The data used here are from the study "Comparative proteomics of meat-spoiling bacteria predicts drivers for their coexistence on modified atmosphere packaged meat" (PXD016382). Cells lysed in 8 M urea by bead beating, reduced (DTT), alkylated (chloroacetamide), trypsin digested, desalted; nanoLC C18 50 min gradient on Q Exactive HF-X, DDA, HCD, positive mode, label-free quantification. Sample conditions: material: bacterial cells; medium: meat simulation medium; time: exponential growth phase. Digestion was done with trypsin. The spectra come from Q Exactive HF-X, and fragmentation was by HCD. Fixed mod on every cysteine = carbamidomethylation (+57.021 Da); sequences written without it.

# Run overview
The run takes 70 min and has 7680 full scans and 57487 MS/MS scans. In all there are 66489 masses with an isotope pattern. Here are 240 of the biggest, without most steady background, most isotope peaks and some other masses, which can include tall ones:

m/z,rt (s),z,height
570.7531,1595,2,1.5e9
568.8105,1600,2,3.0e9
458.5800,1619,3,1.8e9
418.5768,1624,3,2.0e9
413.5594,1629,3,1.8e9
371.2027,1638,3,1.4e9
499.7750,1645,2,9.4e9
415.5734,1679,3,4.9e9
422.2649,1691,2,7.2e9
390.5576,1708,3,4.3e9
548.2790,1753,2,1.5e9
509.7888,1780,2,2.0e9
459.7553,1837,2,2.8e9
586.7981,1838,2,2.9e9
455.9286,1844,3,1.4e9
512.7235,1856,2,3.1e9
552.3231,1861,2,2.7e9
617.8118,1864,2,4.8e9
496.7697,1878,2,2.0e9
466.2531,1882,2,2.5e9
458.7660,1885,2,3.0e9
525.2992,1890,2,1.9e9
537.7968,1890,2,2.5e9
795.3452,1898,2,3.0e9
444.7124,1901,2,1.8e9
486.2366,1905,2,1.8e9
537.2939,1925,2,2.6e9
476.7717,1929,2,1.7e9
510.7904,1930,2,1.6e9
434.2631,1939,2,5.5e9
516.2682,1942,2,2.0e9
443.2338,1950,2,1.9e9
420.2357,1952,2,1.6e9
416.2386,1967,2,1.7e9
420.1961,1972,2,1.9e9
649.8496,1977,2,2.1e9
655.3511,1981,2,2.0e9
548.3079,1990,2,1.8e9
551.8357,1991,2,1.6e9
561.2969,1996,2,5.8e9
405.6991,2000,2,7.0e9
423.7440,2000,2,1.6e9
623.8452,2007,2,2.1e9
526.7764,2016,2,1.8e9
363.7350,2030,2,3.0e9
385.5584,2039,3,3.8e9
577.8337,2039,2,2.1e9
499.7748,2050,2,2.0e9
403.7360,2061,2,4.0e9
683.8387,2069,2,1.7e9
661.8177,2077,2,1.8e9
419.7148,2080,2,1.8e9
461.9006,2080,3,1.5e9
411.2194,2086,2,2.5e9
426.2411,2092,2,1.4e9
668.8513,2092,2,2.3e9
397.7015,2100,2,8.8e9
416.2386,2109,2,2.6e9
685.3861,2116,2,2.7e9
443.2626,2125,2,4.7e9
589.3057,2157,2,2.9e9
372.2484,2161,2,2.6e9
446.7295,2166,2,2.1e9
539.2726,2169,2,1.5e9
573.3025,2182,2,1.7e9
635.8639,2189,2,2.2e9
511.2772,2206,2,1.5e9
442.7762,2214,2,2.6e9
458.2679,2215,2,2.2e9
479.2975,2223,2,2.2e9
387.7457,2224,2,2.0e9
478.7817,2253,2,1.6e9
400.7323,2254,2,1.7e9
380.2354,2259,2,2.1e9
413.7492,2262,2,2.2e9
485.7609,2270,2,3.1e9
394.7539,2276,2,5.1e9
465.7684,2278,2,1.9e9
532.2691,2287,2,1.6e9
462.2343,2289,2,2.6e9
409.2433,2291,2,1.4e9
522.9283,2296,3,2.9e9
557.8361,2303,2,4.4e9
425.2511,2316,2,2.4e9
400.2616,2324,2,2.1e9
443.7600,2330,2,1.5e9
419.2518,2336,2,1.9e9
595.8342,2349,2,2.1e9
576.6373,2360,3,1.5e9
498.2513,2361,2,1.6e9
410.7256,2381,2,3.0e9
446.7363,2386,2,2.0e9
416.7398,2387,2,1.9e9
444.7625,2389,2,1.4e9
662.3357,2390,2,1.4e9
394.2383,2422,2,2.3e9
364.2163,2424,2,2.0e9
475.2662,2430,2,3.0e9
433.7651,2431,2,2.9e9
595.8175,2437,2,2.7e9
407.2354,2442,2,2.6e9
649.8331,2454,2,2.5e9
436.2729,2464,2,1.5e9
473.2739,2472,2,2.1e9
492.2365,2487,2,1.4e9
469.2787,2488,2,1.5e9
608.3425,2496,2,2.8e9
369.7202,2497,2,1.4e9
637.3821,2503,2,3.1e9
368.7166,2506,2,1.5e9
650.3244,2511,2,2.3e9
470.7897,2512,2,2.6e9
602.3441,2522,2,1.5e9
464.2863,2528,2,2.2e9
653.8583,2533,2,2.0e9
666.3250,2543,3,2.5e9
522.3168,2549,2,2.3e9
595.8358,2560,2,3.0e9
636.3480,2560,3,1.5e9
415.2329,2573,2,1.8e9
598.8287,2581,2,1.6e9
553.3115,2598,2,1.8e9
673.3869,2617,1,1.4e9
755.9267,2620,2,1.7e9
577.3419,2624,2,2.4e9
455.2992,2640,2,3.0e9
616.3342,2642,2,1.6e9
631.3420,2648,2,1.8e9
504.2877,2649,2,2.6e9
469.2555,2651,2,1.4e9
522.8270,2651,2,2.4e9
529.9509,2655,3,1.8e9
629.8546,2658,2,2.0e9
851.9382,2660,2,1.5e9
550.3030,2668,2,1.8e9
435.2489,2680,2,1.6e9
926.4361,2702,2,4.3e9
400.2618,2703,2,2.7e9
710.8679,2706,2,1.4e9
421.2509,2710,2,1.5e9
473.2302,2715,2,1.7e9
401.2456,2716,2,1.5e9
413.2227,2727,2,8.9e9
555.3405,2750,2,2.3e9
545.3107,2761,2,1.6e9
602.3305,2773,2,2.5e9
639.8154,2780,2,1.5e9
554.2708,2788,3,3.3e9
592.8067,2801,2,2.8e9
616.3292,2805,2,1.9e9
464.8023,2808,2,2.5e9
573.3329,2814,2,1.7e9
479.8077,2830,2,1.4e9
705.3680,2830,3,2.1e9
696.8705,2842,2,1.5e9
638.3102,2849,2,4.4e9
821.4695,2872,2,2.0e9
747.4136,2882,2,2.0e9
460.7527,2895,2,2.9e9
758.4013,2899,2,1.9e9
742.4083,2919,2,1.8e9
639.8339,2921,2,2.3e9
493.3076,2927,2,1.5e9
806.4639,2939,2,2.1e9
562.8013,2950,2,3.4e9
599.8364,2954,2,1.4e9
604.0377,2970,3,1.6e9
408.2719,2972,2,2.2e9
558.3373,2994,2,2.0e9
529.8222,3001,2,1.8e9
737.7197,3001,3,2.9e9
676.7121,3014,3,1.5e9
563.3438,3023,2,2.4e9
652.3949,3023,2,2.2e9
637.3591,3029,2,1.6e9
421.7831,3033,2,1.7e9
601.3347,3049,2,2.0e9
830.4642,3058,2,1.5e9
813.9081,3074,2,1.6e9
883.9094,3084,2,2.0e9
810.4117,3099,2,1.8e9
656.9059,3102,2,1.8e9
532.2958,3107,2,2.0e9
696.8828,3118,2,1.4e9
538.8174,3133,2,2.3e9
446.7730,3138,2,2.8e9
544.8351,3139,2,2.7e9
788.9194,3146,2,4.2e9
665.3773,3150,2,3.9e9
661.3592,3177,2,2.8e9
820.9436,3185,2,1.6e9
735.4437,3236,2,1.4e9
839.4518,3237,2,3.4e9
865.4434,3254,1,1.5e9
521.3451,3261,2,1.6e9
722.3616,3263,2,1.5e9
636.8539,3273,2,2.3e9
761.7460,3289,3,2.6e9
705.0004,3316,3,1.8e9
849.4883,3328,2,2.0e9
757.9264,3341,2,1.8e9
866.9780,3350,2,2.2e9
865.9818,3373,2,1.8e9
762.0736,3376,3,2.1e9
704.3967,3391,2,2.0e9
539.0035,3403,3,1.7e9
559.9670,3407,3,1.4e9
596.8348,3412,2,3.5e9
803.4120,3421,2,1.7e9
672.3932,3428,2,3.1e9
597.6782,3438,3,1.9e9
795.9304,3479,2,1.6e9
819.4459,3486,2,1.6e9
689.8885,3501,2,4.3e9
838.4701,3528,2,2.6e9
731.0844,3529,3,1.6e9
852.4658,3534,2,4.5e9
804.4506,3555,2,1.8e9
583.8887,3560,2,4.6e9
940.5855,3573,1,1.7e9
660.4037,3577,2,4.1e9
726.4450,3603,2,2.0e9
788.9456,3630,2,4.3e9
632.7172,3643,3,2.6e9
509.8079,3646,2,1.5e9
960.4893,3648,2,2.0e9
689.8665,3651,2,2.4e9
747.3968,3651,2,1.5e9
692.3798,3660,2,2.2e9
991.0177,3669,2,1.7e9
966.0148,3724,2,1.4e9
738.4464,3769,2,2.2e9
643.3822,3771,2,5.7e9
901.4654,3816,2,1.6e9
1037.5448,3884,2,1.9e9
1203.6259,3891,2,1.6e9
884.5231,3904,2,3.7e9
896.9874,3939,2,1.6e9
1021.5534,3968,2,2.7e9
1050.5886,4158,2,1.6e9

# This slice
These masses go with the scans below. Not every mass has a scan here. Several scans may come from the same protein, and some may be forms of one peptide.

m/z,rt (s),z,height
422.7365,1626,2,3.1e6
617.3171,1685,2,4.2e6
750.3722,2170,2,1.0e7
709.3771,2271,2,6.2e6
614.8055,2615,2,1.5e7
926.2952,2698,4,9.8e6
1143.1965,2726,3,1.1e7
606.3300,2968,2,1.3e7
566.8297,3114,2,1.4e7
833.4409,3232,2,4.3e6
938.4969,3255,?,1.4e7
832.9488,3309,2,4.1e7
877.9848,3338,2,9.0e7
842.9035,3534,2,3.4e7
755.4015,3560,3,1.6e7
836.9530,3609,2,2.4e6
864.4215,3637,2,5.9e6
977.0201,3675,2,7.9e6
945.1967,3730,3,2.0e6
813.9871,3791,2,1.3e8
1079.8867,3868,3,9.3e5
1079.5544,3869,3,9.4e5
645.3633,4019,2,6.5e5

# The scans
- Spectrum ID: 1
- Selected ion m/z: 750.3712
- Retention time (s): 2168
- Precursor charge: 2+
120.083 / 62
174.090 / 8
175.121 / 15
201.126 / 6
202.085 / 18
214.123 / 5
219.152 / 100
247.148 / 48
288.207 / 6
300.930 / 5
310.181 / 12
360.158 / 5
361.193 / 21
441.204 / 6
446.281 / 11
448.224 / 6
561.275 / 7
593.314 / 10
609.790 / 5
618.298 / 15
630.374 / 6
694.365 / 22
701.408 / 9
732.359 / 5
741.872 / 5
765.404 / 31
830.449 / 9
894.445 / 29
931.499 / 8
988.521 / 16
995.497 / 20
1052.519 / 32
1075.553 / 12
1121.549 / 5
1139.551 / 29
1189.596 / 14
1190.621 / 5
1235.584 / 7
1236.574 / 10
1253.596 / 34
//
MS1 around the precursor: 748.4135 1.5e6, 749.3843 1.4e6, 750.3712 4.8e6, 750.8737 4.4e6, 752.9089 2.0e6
What each peak is: [(175.121, "y1 +R"), (288.207, "y2 +L"), (446.281, "y4 +SA"), (593.314, "y5 +M(ox)"), (694.365, "y6 +T"), (765.404, "y7 +A"), (894.445, "y8 +E"), (995.497, "y9 +T"), (1052.519, "y10 +G"), (1139.551, "y11 +S"), (1253.596, "y12 +N"), (247.148, "b2 +FV"), (361.193, "b3 +N"), (448.224, "b4 +S"), (701.408, "y7-CH4SO"), (830.449, "y8-CH4SO"), (931.499, "y9-CH4SO"), (988.521, "y10-CH4SO"), (1075.553, "y11-CH4SO"), (1121.549, "y11-H2O"), (561.275, "y11-H2O^2"), (1189.596, "y12-CH4SO"), (1235.584, "y12-H2O"), (1236.574, "y12-NH3"), (618.298, "y12-H2O^2"), (219.152, "a2"), (174.090, "internal NS-CO"), (202.085, "internal NS"), (214.123, "internal VN"), (360.158, "internal NSGT"), (120.083, "F immonium")]
Ranked matches:
* FVNSGTEATM(ox)SALR, 0.99
Protein: Glutamate-1-semialdehyde 2,1-aminomutase (hemL, A0A1D2KDS5)

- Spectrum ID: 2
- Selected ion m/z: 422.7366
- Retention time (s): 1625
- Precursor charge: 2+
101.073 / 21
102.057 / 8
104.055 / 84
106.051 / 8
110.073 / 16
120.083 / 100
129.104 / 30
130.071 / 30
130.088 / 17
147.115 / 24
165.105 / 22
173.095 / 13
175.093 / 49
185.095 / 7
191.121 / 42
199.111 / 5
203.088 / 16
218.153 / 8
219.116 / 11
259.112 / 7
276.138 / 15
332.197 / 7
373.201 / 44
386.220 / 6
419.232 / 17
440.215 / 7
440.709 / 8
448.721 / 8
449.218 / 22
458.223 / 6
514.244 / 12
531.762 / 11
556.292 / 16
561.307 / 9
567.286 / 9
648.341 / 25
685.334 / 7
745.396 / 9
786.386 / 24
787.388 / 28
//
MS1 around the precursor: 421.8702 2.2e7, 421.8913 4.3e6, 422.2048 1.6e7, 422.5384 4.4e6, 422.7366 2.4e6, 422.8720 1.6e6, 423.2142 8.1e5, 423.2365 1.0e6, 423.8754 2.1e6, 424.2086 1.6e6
What each peak is: [(561.307, "y5"), (648.341, "y6 +S"), (745.396, "y7 +P"), (373.201, "y7^2")]
Ranked matches:
* VPSAESVR, 0.90
Protein: Glutamate-1-semialdehyde 2,1-aminomutase (hemL, A0A1D2KDS5)

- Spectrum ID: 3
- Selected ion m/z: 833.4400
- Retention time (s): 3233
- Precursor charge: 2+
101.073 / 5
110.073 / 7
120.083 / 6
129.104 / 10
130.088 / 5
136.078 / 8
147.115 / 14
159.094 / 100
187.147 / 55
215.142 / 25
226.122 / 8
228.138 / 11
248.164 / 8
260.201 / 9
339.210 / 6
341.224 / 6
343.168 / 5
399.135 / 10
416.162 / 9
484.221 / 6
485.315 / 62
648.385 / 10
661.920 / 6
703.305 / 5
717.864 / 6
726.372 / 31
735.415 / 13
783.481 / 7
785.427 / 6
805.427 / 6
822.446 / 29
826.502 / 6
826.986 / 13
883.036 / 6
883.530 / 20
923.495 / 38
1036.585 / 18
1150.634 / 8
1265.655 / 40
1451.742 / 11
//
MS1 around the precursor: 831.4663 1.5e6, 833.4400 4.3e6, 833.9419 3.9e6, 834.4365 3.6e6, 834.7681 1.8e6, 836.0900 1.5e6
What each peak is: [(147.115, "y1 +K"), (260.201, "y2 +L"), (485.315, "y4 +PQ"), (648.385, "y5 +Y"), (735.415, "y6 +S"), (822.446, "y7 +S"), (923.495, "y8 +T"), (1036.585, "y9 +L"), (1150.634, "y10 +N"), (1265.655, "y11 +N(deam)"), (1451.742, "y12 +W"), (726.372, "y12^2"), (215.142, "b2 +TL"), (129.104, "y1-H2O"), (130.088, "y1-NH3"), (805.427, "y7-NH3"), (717.864, "y12-NH3^2"), (187.147, "a2"), (226.122, "internal PQ"), (228.138, "internal NL"), (339.210, "internal PQL"), (343.168, "internal N(deam)NL"), (416.162, "internal WN(deam)N"), (101.073, "Q immonium"), (136.078, "Y immonium"), (159.094, "W immonium")]
Ranked matches:
* TLWN(deam)NLTSSYPQLK, 0.95
Protein: Ribosomal RNA small subunit methyltransferase A (rsmA, A0A1D2KGN7)

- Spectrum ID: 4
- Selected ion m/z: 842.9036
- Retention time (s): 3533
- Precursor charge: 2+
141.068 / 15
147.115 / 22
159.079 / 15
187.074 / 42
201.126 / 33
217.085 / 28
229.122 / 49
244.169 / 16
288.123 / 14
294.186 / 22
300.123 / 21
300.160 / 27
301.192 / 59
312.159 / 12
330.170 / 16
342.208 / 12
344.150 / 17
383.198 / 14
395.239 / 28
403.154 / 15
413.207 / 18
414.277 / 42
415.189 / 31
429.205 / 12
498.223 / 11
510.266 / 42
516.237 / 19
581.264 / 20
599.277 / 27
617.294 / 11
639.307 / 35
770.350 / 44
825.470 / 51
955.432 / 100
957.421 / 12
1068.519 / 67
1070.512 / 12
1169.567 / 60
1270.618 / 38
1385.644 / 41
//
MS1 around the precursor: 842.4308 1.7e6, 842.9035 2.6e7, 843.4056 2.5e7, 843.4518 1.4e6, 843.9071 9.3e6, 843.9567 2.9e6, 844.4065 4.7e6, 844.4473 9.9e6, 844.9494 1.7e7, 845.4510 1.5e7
What each peak is: [(147.115, "y1 +K"), (294.186, "y2 +F"), (395.239, "y3 +T"), (510.266, "y4 +D"), (639.307, "y5 +E"), (770.350, "y6 +M"), (955.432, "y8 +NA"), (1068.519, "y9 +L"), (1169.567, "y10 +T"), (1270.618, "y11 +T"), (1385.644, "y12 +D"), (187.074, "b2 +AD"), (300.160, "b3 +I"), (415.189, "b4 +D"), (516.237, "b5 +T"), (498.223, "b5-H2O"), (599.277, "b6-H2O"), (159.079, "a2"), (201.126, "internal DI-CO"), (217.085, "internal DT"), (229.122, "internal DI"), (312.159, "internal IDT-H2O"), (330.170, "internal IDT"), (344.150, "internal DID")]
Ranked matches:
* ADIDTTLNAMEDTFK, 0.99
Protein: Glutamate-1-semialdehyde 2,1-aminomutase (hemL, A0A1D2KDS5)

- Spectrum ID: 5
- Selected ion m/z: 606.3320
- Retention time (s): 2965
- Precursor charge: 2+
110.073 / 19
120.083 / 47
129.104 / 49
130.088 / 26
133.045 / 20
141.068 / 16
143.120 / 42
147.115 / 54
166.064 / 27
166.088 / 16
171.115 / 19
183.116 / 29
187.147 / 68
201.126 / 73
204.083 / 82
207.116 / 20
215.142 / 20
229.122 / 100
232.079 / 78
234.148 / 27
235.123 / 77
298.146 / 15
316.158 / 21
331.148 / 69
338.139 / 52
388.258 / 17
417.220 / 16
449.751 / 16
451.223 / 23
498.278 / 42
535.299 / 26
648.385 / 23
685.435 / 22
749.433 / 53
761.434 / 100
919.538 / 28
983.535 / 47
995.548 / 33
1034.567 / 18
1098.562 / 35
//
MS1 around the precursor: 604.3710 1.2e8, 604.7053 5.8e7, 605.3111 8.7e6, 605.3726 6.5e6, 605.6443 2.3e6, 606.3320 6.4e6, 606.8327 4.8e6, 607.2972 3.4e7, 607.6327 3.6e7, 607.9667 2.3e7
What each peak is: [(147.115, "y1 +K"), (388.258, "y3 +LQ"), (535.299, "y4 +M(ox)"), (648.385, "y5 +I"), (749.433, "y6 +T"), (983.535, "y8 +SF"), (1098.562, "y9 +D"), (229.122, "b2 +ID"), (316.158, "b3 +S"), (129.104, "y1-H2O"), (130.088, "y1-NH3"), (685.435, "y6-CH4SO"), (919.538, "y8-CH4SO"), (1034.567, "y9-CH4SO"), (298.146, "b3-H2O"), (201.126, "a2"), (120.083, "F immonium")]
Ranked matches:
* IDSFTIM(ox)LQK, 0.99
Protein: Ribosomal RNA small subunit methyltransferase A (rsmA, A0A1D2KGN7)

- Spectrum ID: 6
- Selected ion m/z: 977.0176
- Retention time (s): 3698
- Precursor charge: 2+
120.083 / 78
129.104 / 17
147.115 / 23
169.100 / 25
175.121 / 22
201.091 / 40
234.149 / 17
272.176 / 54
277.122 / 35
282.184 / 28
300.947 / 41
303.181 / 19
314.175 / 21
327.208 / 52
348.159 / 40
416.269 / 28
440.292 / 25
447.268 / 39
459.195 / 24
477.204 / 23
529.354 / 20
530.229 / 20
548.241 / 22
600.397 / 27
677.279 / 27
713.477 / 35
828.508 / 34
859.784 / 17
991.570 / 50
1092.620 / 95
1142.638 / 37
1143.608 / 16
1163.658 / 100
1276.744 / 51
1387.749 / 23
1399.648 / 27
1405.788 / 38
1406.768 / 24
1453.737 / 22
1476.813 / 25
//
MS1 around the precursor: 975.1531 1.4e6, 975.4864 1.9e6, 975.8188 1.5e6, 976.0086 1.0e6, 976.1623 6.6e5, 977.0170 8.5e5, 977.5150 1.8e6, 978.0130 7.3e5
What each peak is: [(175.121, "y1 +R"), (303.181, "y2 +Q"), (416.269, "y3 +I"), (529.354, "y4 +L"), (600.397, "y5 +A"), (713.477, "y6 +I"), (828.508, "y7 +D"), (991.570, "y8 +Y"), (1092.620, "y9 +T"), (1163.658, "y10 +A"), (1276.744, "y11 +L"), (1405.788, "y12 +E"), (1476.813, "y13 +A"), (201.091, "b2 +EA"), (348.159, "b3 +F"), (477.204, "b4 +E"), (548.241, "b5 +A"), (677.279, "b6 +E"), (459.195, "b4-H2O"), (530.229, "b5-H2O"), (277.122, "internal FE"), (314.175, "internal AEL"), (120.083, "F immonium")]
Ranked matches:
* EAFEAELATYDIALIQR, 0.99
Protein: Ribosomal RNA small subunit methyltransferase A (rsmA, A0A1D2KGN7)

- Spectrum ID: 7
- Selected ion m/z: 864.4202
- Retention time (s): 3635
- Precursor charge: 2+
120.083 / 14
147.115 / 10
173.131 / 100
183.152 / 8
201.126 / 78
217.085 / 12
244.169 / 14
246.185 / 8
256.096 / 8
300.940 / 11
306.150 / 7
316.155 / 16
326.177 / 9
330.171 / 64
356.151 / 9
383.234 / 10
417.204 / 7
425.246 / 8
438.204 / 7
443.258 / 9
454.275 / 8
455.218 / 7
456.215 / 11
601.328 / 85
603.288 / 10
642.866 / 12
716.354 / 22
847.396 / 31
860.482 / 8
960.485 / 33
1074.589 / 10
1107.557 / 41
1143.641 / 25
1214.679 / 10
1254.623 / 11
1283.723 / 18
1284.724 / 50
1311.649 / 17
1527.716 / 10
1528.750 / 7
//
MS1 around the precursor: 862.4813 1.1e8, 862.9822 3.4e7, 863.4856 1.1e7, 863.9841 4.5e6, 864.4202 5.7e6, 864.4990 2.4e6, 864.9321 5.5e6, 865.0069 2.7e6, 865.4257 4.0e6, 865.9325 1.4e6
What each peak is: [(147.115, "y1 +K"), (246.185, "y2 +V"), (601.328, "y5 +PEE"), (716.354, "y6 +D"), (847.396, "y7 +M"), (960.485, "y8 +L"), (1107.557, "y9 +F"), (1254.623, "y10 +F"), (1311.649, "y11 +G"), (1527.716, "y13 +DT"), (201.126, "b2 +SI"), (316.155, "b3 +D"), (417.204, "b4 +T"), (456.215, "b5-H2O"), (603.288, "b6-H2O"), (173.131, "a2"), (217.085, "internal DT"), (306.150, "internal TGF"), (330.171, "internal IDT"), (356.151, "internal PEE"), (455.218, "internal PEEV"), (120.083, "F immonium")]
Ranked matches:
* SIDTGFFLMDPEEVK, 0.90
Protein: Peptidase U32 (yrrN, A0A1D2L7X8)

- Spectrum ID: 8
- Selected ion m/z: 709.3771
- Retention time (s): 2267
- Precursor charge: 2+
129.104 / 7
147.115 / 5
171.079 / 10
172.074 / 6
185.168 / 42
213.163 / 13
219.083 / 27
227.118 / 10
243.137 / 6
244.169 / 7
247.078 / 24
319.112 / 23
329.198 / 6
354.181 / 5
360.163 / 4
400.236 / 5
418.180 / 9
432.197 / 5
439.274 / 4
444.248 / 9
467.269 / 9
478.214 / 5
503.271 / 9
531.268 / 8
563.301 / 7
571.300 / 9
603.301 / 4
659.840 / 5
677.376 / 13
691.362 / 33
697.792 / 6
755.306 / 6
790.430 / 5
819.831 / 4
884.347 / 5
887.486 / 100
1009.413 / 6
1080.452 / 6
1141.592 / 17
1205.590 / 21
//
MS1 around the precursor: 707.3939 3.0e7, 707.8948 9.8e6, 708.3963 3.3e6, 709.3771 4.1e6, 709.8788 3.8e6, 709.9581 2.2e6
What each peak is: [(329.198, "y3 +GPR"), (400.236, "y4 +A"), (563.301, "y5 +Y"), (691.362, "y7 +GA"), (790.430, "y8 +V"), (887.486, "y9 +P"), (444.248, "y9^2"), (1205.590, "y13"), (603.301, "y13^2"), (659.840, "y14^2 +I"), (213.163, "b2 +VI"), (531.268, "b6"), (1141.592, "y13-CH4SO"), (571.300, "y13-CH4SO^2"), (467.269, "b6-CH4SO"), (185.168, "a2"), (503.271, "a6"), (677.376, "parent-CH4SO^2"), (172.074, "internal GGG"), (319.112, "internal GGGM(ox)")]
Ranked matches:
* VIGGGM(ox)PVGAYAGPR, 0.99
Protein: Glutamate-1-semialdehyde 2,1-aminomutase (hemL, A0A1D2KDS5)

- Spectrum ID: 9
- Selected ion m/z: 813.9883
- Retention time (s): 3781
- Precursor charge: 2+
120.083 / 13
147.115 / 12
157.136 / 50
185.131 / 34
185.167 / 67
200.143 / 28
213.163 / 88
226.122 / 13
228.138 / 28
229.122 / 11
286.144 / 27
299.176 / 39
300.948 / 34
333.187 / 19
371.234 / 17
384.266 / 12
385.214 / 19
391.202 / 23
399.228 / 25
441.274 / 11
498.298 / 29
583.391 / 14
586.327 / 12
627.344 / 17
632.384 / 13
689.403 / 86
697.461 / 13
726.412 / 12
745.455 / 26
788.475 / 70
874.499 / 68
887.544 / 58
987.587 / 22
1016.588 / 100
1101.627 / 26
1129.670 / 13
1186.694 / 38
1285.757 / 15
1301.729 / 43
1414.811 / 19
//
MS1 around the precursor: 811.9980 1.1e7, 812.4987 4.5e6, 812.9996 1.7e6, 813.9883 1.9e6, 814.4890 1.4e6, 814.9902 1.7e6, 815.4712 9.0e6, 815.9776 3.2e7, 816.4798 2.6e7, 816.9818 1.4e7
What each peak is: [(632.384, "y6"), (689.403, "y7 +G"), (788.475, "y8 +V"), (887.544, "y9 +V"), (1016.588, "y10 +E"), (1129.670, "y11 +I"), (1186.694, "y12 +G"), (1301.729, "y13 +D"), (1414.811, "y14 +L"), (213.163, "b2 +LV"), (441.274, "b4 +LD"), (498.298, "b5 +G"), (185.167, "a2"), (229.122, "internal LD"), (286.144, "internal LDG"), (371.234, "internal LVGT"), (385.214, "internal VLDG"), (399.228, "internal LDGI")]
Ranked matches:
* LVLDGIEVVGSLVGTR, 0.99
Protein: Alcohol dehydrogenase (adhP, A0A2X0PXZ1)

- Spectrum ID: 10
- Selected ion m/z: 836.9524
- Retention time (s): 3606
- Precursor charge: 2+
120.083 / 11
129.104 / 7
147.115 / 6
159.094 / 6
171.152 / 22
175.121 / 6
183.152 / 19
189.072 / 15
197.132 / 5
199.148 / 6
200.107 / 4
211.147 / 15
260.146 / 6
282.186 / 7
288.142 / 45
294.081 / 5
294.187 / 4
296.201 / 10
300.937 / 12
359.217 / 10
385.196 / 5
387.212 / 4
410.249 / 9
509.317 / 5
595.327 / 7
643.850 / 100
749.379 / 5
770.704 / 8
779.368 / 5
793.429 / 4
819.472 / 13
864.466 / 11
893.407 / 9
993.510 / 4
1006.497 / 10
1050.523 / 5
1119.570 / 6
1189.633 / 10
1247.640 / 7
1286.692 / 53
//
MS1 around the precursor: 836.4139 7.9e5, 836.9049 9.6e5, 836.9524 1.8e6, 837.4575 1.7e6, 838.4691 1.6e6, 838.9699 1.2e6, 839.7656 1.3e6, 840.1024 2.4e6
What each peak is: [(175.121, "y1 +R"), (864.466, "y7"), (993.510, "y8 +E"), (1189.633, "y10 +PV"), (595.327, "y10^2"), (1286.692, "y11 +P"), (643.850, "y11^2"), (189.072, "b2 +MG"), (288.142, "b3 +V"), (387.212, "b4 +V"), (260.146, "a3"), (359.217, "a4"), (171.152, "internal VV-CO"), (197.132, "internal VP"), (199.148, "internal VV"), (294.187, "internal VPP"), (296.201, "internal VVP")]
Ranked matches:
* MGVVPPVENYLEGLR, 0.99
Protein: Glutamate-1-semialdehyde 2,1-aminomutase (hemL, A0A1D2KDS5)

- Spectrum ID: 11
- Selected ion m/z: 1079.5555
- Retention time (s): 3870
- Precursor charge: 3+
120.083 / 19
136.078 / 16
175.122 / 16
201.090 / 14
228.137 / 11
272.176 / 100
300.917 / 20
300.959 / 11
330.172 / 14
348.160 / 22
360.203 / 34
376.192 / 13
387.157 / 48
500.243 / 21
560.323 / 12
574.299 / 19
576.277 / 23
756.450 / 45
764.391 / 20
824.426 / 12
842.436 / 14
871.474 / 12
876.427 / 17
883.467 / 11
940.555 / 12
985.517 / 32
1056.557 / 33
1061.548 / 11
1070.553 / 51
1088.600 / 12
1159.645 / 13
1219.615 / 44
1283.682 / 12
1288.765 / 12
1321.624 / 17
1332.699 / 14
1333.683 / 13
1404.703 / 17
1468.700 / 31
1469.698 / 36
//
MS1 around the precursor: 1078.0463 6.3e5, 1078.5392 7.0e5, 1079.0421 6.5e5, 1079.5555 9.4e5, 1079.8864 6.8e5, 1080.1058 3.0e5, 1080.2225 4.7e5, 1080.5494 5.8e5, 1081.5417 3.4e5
What each peak is: [(175.122, "y1 +R"), (360.203, "y3 +AN"), (560.323, "y5 +TV"), (756.450, "y7 +PV"), (871.474, "y8 +D"), (985.517, "y9 +N"), (1056.557, "y10 +A"), (1219.615, "y11 +Y"), (1332.699, "y12 +I"), (387.157, "b4"), (500.243, "b5 +I"), (842.436, "b8 +QTI"), (824.426, "b8-H2O"), (136.078, "Y immonium")]
Ranked matches:
* DAEAIQTIYNDAVLNTTAIYANDPVTVANR, 0.90
Protein: N-acetyltransferase (BTBSAS_220023, A0A1D2L9X4)

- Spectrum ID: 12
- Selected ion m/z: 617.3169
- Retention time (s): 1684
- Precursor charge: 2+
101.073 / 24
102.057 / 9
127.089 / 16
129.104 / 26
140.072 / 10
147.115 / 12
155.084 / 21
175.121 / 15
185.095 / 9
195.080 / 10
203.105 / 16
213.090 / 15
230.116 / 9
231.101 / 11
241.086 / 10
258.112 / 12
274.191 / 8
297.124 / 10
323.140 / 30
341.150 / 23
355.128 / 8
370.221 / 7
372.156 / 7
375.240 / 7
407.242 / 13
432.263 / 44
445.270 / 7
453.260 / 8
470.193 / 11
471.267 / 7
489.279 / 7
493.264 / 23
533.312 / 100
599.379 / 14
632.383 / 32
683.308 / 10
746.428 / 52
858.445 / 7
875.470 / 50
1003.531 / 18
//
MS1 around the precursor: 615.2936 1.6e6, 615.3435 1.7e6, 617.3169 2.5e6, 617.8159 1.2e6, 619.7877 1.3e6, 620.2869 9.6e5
What each peak is: [(175.121, "y1 +R"), (274.191, "y2 +V"), (375.240, "y3 +T"), (432.263, "y4 +G"), (533.312, "y5 +T"), (632.383, "y6 +V"), (746.428, "y7 +N"), (875.470, "y8 +E"), (1003.531, "y9 +Q"), (231.101, "b2 +ET"), (858.445, "y8-NH3"), (493.264, "y9-H2O^2"), (213.090, "b2-H2O"), (341.150, "b3-H2O"), (470.193, "b4-H2O"), (683.308, "b6-H2O"), (102.057, "a1"), (203.105, "a2"), (230.116, "internal TQ"), (258.112, "internal QE"), (372.156, "internal QEN"), (101.073, "Q immonium")]
Ranked matches:
* ETQENVTGTVR, 0.99
Protein: Argininosuccinate synthase (argG, A0A1D2L779)

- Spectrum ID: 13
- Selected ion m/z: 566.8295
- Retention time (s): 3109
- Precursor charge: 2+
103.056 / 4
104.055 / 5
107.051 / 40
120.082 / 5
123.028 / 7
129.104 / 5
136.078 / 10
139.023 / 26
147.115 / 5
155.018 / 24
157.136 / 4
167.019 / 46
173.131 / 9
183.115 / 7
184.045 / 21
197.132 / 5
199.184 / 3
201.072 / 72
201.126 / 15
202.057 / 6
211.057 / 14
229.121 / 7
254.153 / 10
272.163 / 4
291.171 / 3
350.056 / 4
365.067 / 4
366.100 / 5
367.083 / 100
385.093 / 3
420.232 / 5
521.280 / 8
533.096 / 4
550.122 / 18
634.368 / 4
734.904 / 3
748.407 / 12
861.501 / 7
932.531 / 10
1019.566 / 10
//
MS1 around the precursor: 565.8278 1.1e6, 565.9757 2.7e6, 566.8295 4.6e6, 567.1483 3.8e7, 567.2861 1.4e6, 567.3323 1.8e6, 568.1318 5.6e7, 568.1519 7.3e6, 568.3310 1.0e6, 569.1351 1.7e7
What each peak is: [(147.115, "y1 +K"), (420.232, "y3 +SW"), (521.280, "y4 +T"), (634.368, "y5 +I"), (748.407, "y6 +N"), (861.501, "y7 +I"), (932.531, "y8 +A"), (1019.566, "y9 +S"), (201.126, "b2 +LS"), (272.163, "b3 +A"), (129.104, "y1-H2O"), (183.115, "b2-H2O"), (254.153, "b3-H2O"), (173.131, "a2")]
Ranked matches:
* LSAINITSWK, 0.99
Protein: Peptidase U32 (yrrN, A0A1D2L7X8)

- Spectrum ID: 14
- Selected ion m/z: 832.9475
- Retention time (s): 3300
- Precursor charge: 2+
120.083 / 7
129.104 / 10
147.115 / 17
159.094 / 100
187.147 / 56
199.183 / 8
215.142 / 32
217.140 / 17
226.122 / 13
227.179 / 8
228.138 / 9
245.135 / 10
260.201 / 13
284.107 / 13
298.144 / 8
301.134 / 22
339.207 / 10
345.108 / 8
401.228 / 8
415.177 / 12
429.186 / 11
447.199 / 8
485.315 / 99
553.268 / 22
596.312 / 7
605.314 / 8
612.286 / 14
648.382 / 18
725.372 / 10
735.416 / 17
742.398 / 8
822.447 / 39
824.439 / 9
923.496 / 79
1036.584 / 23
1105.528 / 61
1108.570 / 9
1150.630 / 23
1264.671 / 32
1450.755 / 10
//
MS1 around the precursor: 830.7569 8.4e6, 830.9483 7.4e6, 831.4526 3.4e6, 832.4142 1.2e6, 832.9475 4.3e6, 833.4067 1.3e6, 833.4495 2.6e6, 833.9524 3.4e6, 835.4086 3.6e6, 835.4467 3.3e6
Against scan 3, the neutral mass is about 0.99 Da lighter. Recurring here: scan 3's y2, y4, y5, y6, y7, y8, y9 and y10. Moved by the same mass: scan 3's y11 to 1264.671, y12 to 1450.755.
What each peak is: [(147.115, "y1 +K"), (260.201, "y2 +L"), (485.315, "y4 +PQ"), (648.382, "y5 +Y"), (735.416, "y6 +S"), (822.447, "y7 +S"), (923.496, "y8 +T"), (1036.584, "y9 +L"), (1150.630, "y10 +N"), (1264.671, "y11 +N"), (1450.755, "y12 +W"), (215.142, "b2 +TL"), (401.228, "b3 +W"), (742.398, "b6 +NNL"), (129.104, "y1-H2O"), (612.286, "b5-NH3"), (725.372, "b6-NH3"), (187.147, "a2"), (824.439, "parent-NH3^2"), (226.122, "internal PQ"), (228.138, "internal NL"), (301.134, "internal WN"), (339.207, "internal PQL"), (415.177, "internal WNN"), (159.094, "W immonium")]
Ranked matches:
* TLWNNLTSSYPQLK, 0.99
Protein: Ribosomal RNA small subunit methyltransferase A (rsmA, A0A1D2KGN7)

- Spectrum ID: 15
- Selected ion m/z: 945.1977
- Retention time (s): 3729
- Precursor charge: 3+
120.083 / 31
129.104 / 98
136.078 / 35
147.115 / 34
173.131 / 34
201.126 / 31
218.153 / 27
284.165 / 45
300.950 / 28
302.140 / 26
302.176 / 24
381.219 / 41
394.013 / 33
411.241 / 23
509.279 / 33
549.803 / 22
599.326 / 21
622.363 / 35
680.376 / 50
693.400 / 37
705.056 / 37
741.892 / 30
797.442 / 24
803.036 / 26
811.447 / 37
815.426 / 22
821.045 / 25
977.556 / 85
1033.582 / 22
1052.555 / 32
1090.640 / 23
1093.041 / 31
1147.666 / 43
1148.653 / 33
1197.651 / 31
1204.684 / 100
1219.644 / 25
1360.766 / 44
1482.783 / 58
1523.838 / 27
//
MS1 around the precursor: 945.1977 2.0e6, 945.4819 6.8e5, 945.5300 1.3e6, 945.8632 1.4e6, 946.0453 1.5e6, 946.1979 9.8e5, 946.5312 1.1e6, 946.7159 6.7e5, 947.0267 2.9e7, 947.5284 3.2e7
What each peak is: [(147.115, "y1 +K"), (218.153, "y2 +A"), (381.219, "y3 +Y"), (509.279, "y4 +Q"), (622.363, "y5 +L"), (693.400, "y6 +A"), (977.556, "y9 +GNL"), (1090.640, "y10 +L"), (1147.666, "y11 +G"), (1204.684, "y12 +G"), (1360.766, "y14 +GV"), (1523.838, "y15 +Y"), (302.140, "b3 +VSD"), (811.447, "b8"), (1197.651, "b11 +W(ox)LA"), (599.326, "b11^2"), (129.104, "y1-H2O"), (201.126, "y2-NH3"), (411.241, "internal KPGQ"), (136.078, "Y immonium")]
Ranked matches:
* VSDVKPGQW(ox)LAIYGVGGLGNLALQYAK, 0.70
Protein: Alcohol dehydrogenase (adhP, A0A2X0PXZ1), if the peptide is right

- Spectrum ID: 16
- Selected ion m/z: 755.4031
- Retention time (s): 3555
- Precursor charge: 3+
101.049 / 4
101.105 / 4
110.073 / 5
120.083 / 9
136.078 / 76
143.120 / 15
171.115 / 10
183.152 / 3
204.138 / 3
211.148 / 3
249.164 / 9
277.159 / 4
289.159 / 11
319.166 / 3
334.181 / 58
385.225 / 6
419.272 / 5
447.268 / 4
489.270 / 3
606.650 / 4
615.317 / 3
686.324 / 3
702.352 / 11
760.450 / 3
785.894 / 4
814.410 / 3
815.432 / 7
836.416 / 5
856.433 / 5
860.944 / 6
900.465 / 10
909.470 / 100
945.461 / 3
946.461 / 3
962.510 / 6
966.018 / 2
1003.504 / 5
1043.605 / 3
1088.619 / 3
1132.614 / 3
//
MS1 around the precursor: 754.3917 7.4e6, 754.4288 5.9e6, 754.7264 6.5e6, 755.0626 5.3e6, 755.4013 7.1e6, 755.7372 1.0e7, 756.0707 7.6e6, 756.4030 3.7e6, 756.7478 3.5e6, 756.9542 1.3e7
What each peak is: [(385.225, "y3 +HTK"), (615.317, "y5 +TE"), (702.352, "y6 +S"), (815.432, "y7 +I"), (962.510, "y8 +F"), (1132.614, "y10 +GL"), (860.944, "y15^2"), (909.470, "y16^2 +P"), (966.018, "y17^2 +L"), (171.115, "b2 +GI"), (334.181, "b3 +Y"), (447.268, "b4 +L"), (900.465, "y16-H2O^2"), (143.120, "a2"), (419.272, "a4"), (183.152, "internal LP-CO"), (211.148, "internal LP"), (249.164, "internal IY-CO"), (277.159, "internal IY"), (686.324, "internal PPSQFE"), (110.073, "H immonium"), (120.083, "F immonium"), (136.078, "Y immonium")]
Ranked matches:
* GIYLPPSQFEGLFISTEHTK, 0.99
Protein: Glutamate-1-semialdehyde 2,1-aminomutase (hemL, A0A1D2KDS5)

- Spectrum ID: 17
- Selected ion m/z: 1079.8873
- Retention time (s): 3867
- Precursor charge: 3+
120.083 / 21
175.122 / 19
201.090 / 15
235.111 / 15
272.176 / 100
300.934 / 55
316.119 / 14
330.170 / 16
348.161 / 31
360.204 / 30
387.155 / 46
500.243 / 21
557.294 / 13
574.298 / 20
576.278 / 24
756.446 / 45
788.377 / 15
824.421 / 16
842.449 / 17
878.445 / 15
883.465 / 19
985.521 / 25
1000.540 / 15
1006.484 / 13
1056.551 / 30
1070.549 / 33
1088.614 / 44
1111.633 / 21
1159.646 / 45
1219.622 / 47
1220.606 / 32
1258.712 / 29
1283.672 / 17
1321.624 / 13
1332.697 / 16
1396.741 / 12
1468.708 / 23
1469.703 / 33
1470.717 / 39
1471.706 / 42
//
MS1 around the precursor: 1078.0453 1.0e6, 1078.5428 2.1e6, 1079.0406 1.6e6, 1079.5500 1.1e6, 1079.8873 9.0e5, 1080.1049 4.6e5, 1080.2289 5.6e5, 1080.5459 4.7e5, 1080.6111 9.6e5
What each peak is: [(175.122, "y1 +R"), (360.204, "y3 +AN"), (756.446, "y7"), (985.521, "y9 +ND"), (1056.551, "y10 +A"), (1219.622, "y11 +Y"), (1332.697, "y12 +I"), (316.119, "b3 +DAE"), (387.155, "b4 +A"), (500.243, "b5 +I"), (842.449, "b8 +QTI"), (824.421, "b8-H2O")]
Ranked matches:
* DAEAIQTIYNDAVLNTTAIYANDPVTVANR picked at isotope +1, 0.35
* DAEAIQTIYNDAVLN(deam)TTAIYANDPVTVANR, 0.25
* DAEAIQTIYN(deam)DAVLNTTAIYANDPVTVANR, 0.25
Either deamidation, or the instrument picked a heavier isotope.
Protein: N-acetyltransferase (BTBSAS_220023, A0A1D2L9X4)

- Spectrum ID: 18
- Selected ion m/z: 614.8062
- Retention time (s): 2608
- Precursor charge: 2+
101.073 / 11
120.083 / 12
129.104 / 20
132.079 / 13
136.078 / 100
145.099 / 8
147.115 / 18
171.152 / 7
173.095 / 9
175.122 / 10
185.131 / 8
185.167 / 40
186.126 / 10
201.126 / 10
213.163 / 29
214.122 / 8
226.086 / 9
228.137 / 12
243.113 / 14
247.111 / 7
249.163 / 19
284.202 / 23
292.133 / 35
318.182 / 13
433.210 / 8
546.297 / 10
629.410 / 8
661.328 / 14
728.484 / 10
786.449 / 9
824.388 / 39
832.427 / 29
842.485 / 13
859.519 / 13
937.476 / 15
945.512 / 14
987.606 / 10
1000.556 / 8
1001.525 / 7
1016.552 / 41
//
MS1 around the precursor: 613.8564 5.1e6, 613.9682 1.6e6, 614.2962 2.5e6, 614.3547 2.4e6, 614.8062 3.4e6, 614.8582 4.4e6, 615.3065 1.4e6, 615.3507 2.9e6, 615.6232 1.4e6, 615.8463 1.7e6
What each peak is: [(147.115, "y1 +K"), (318.182, "y3 +GN"), (433.210, "y4 +D"), (546.297, "y5 +I"), (661.328, "y6 +D"), (824.388, "y7 +Y"), (937.476, "y8 +L"), (292.133, "b3 +GAY"), (129.104, "y1-H2O"), (101.073, "a2"), (136.078, "Y immonium")]
Ranked matches:
* GAYLYDIDGNK, 0.99
Protein: Glutamate-1-semialdehyde 2,1-aminomutase (hemL, A0A1D2KDS5)

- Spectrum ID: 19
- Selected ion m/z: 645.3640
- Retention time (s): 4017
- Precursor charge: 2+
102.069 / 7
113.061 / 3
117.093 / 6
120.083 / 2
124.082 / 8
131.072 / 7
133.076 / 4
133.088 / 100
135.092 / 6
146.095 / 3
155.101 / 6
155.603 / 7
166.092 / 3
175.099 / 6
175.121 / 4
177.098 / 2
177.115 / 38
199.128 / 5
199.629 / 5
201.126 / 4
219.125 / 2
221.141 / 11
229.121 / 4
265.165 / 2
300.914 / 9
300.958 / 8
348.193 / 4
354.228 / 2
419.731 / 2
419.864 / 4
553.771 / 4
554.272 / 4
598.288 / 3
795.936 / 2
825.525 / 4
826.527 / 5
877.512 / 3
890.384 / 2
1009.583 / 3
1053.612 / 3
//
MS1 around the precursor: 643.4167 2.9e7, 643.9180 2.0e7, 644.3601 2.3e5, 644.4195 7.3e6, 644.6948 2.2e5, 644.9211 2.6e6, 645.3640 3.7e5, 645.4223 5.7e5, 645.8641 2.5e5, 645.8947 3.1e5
What each peak is: nothing assigned
Ranked matches: unidentified

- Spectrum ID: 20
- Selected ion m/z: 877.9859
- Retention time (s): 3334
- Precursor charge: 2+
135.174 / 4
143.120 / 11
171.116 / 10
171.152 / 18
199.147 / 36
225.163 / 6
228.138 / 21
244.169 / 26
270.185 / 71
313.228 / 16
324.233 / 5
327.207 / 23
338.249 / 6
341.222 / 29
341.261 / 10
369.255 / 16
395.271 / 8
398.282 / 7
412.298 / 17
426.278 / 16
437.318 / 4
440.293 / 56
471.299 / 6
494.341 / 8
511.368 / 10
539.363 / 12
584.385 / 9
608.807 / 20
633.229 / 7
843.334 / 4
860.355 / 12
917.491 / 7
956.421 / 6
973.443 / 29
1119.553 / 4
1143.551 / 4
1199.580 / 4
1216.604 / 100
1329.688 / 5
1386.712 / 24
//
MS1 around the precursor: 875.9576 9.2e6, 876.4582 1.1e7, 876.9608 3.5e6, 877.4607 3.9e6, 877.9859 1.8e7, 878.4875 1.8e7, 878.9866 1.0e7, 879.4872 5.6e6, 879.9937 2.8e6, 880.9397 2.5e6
What each peak is: [(244.169, "y2 +PK"), (471.299, "y4 +NI"), (584.385, "y5 +L"), (917.491, "y8 +SMD"), (1119.553, "y10 +SD"), (1216.604, "y11 +P"), (608.807, "y11^2"), (1329.688, "y12 +L"), (1386.712, "y13 +G"), (199.147, "b2 +VV"), (270.185, "b3 +A"), (369.255, "b4 +V"), (426.278, "b5 +G"), (539.363, "b6 +L"), (1199.580, "y11-NH3"), (171.152, "a2"), (341.261, "a4"), (398.282, "a5"), (511.368, "a6"), (143.120, "internal VA-CO"), (171.116, "internal VA"), (228.138, "internal LN"), (327.207, "internal VAVG"), (341.222, "internal LNI"), (633.229, "internal PSDSMD")]
Ranked matches:
* VVAVGLPSDSMDLNIPK, 0.99
Protein: Alcohol dehydrogenase (adhP, A0A2X0PXZ1)

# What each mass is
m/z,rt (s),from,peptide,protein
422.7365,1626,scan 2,VPSAESVR,hemL
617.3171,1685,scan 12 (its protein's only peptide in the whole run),ETQENVTGTVR,argG (rests on one peptide)
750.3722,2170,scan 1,FVNSGTEATM(ox)SALR,hemL
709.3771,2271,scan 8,VIGGGM(ox)PVGAYAGPR,hemL
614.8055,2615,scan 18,GAYLYDIDGNK,hemL
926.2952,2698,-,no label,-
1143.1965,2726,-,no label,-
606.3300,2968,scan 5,IDSFTIM(ox)LQK,rsmA
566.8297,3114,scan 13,LSAINITSWK,yrrN
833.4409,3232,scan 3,TLWN(deam)NLTSSYPQLK,rsmA
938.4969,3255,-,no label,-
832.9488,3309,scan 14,TLWNNLTSSYPQLK,rsmA
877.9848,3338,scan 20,VVAVGLPSDSMDLNIPK,adhP
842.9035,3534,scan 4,ADIDTTLNAMEDTFK,hemL
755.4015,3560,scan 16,GIYLPPSQFEGLFISTEHTK,hemL
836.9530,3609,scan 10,MGVVPPVENYLEGLR,hemL
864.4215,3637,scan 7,SIDTGFFLMDPEEVK,yrrN
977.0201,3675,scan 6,EAFEAELATYDIALIQR,rsmA
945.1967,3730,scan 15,VSDVKPGQW(ox)LAIYGVGGLGNLALQYAK (uncertain),"adhP, if the peptide is right"
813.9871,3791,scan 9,LVLDGIEVVGSLVGTR,adhP
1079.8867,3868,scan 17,DAEAIQTIYNDAVLNTTAIYANDPVTVANR picked at isotope +1 (uncertain),N-acetyltransferase (A0A1D2L9X4)
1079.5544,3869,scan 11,DAEAIQTIYNDAVLNTTAIYANDPVTVANR,N-acetyltransferase (A0A1D2L9X4)
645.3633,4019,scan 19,no label,-

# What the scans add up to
- Scans 1, 2, 4, 8, 10, 16 and 18: 7 peptides of Glutamate-1-semialdehyde 2,1-aminomutase (hemL, A0A1D2KDS5). These scans cover residues 46-56, 108-129, 215-229, 271-285 and 393-427 of its 437 residues.
- Scans 3, 5, 6 and 14: 3 peptides of Ribosomal RNA small subunit methyltransferase A (rsmA, A0A1D2KGN7). These scans cover residues 148-157, 239-252 and 256-272 of its 297 residues.
- Scans 7 and 13: 2 peptides of Peptidase U32 (yrrN, A0A1D2L7X8). These scans cover residues 232-241 and 292-306 of its 306 residues.
- Scans 9 and 20: 2 peptides of Alcohol dehydrogenase (adhP, A0A2X0PXZ1). These scans cover residues 257-289 of its 338 residues. Scan 15 may belong here too.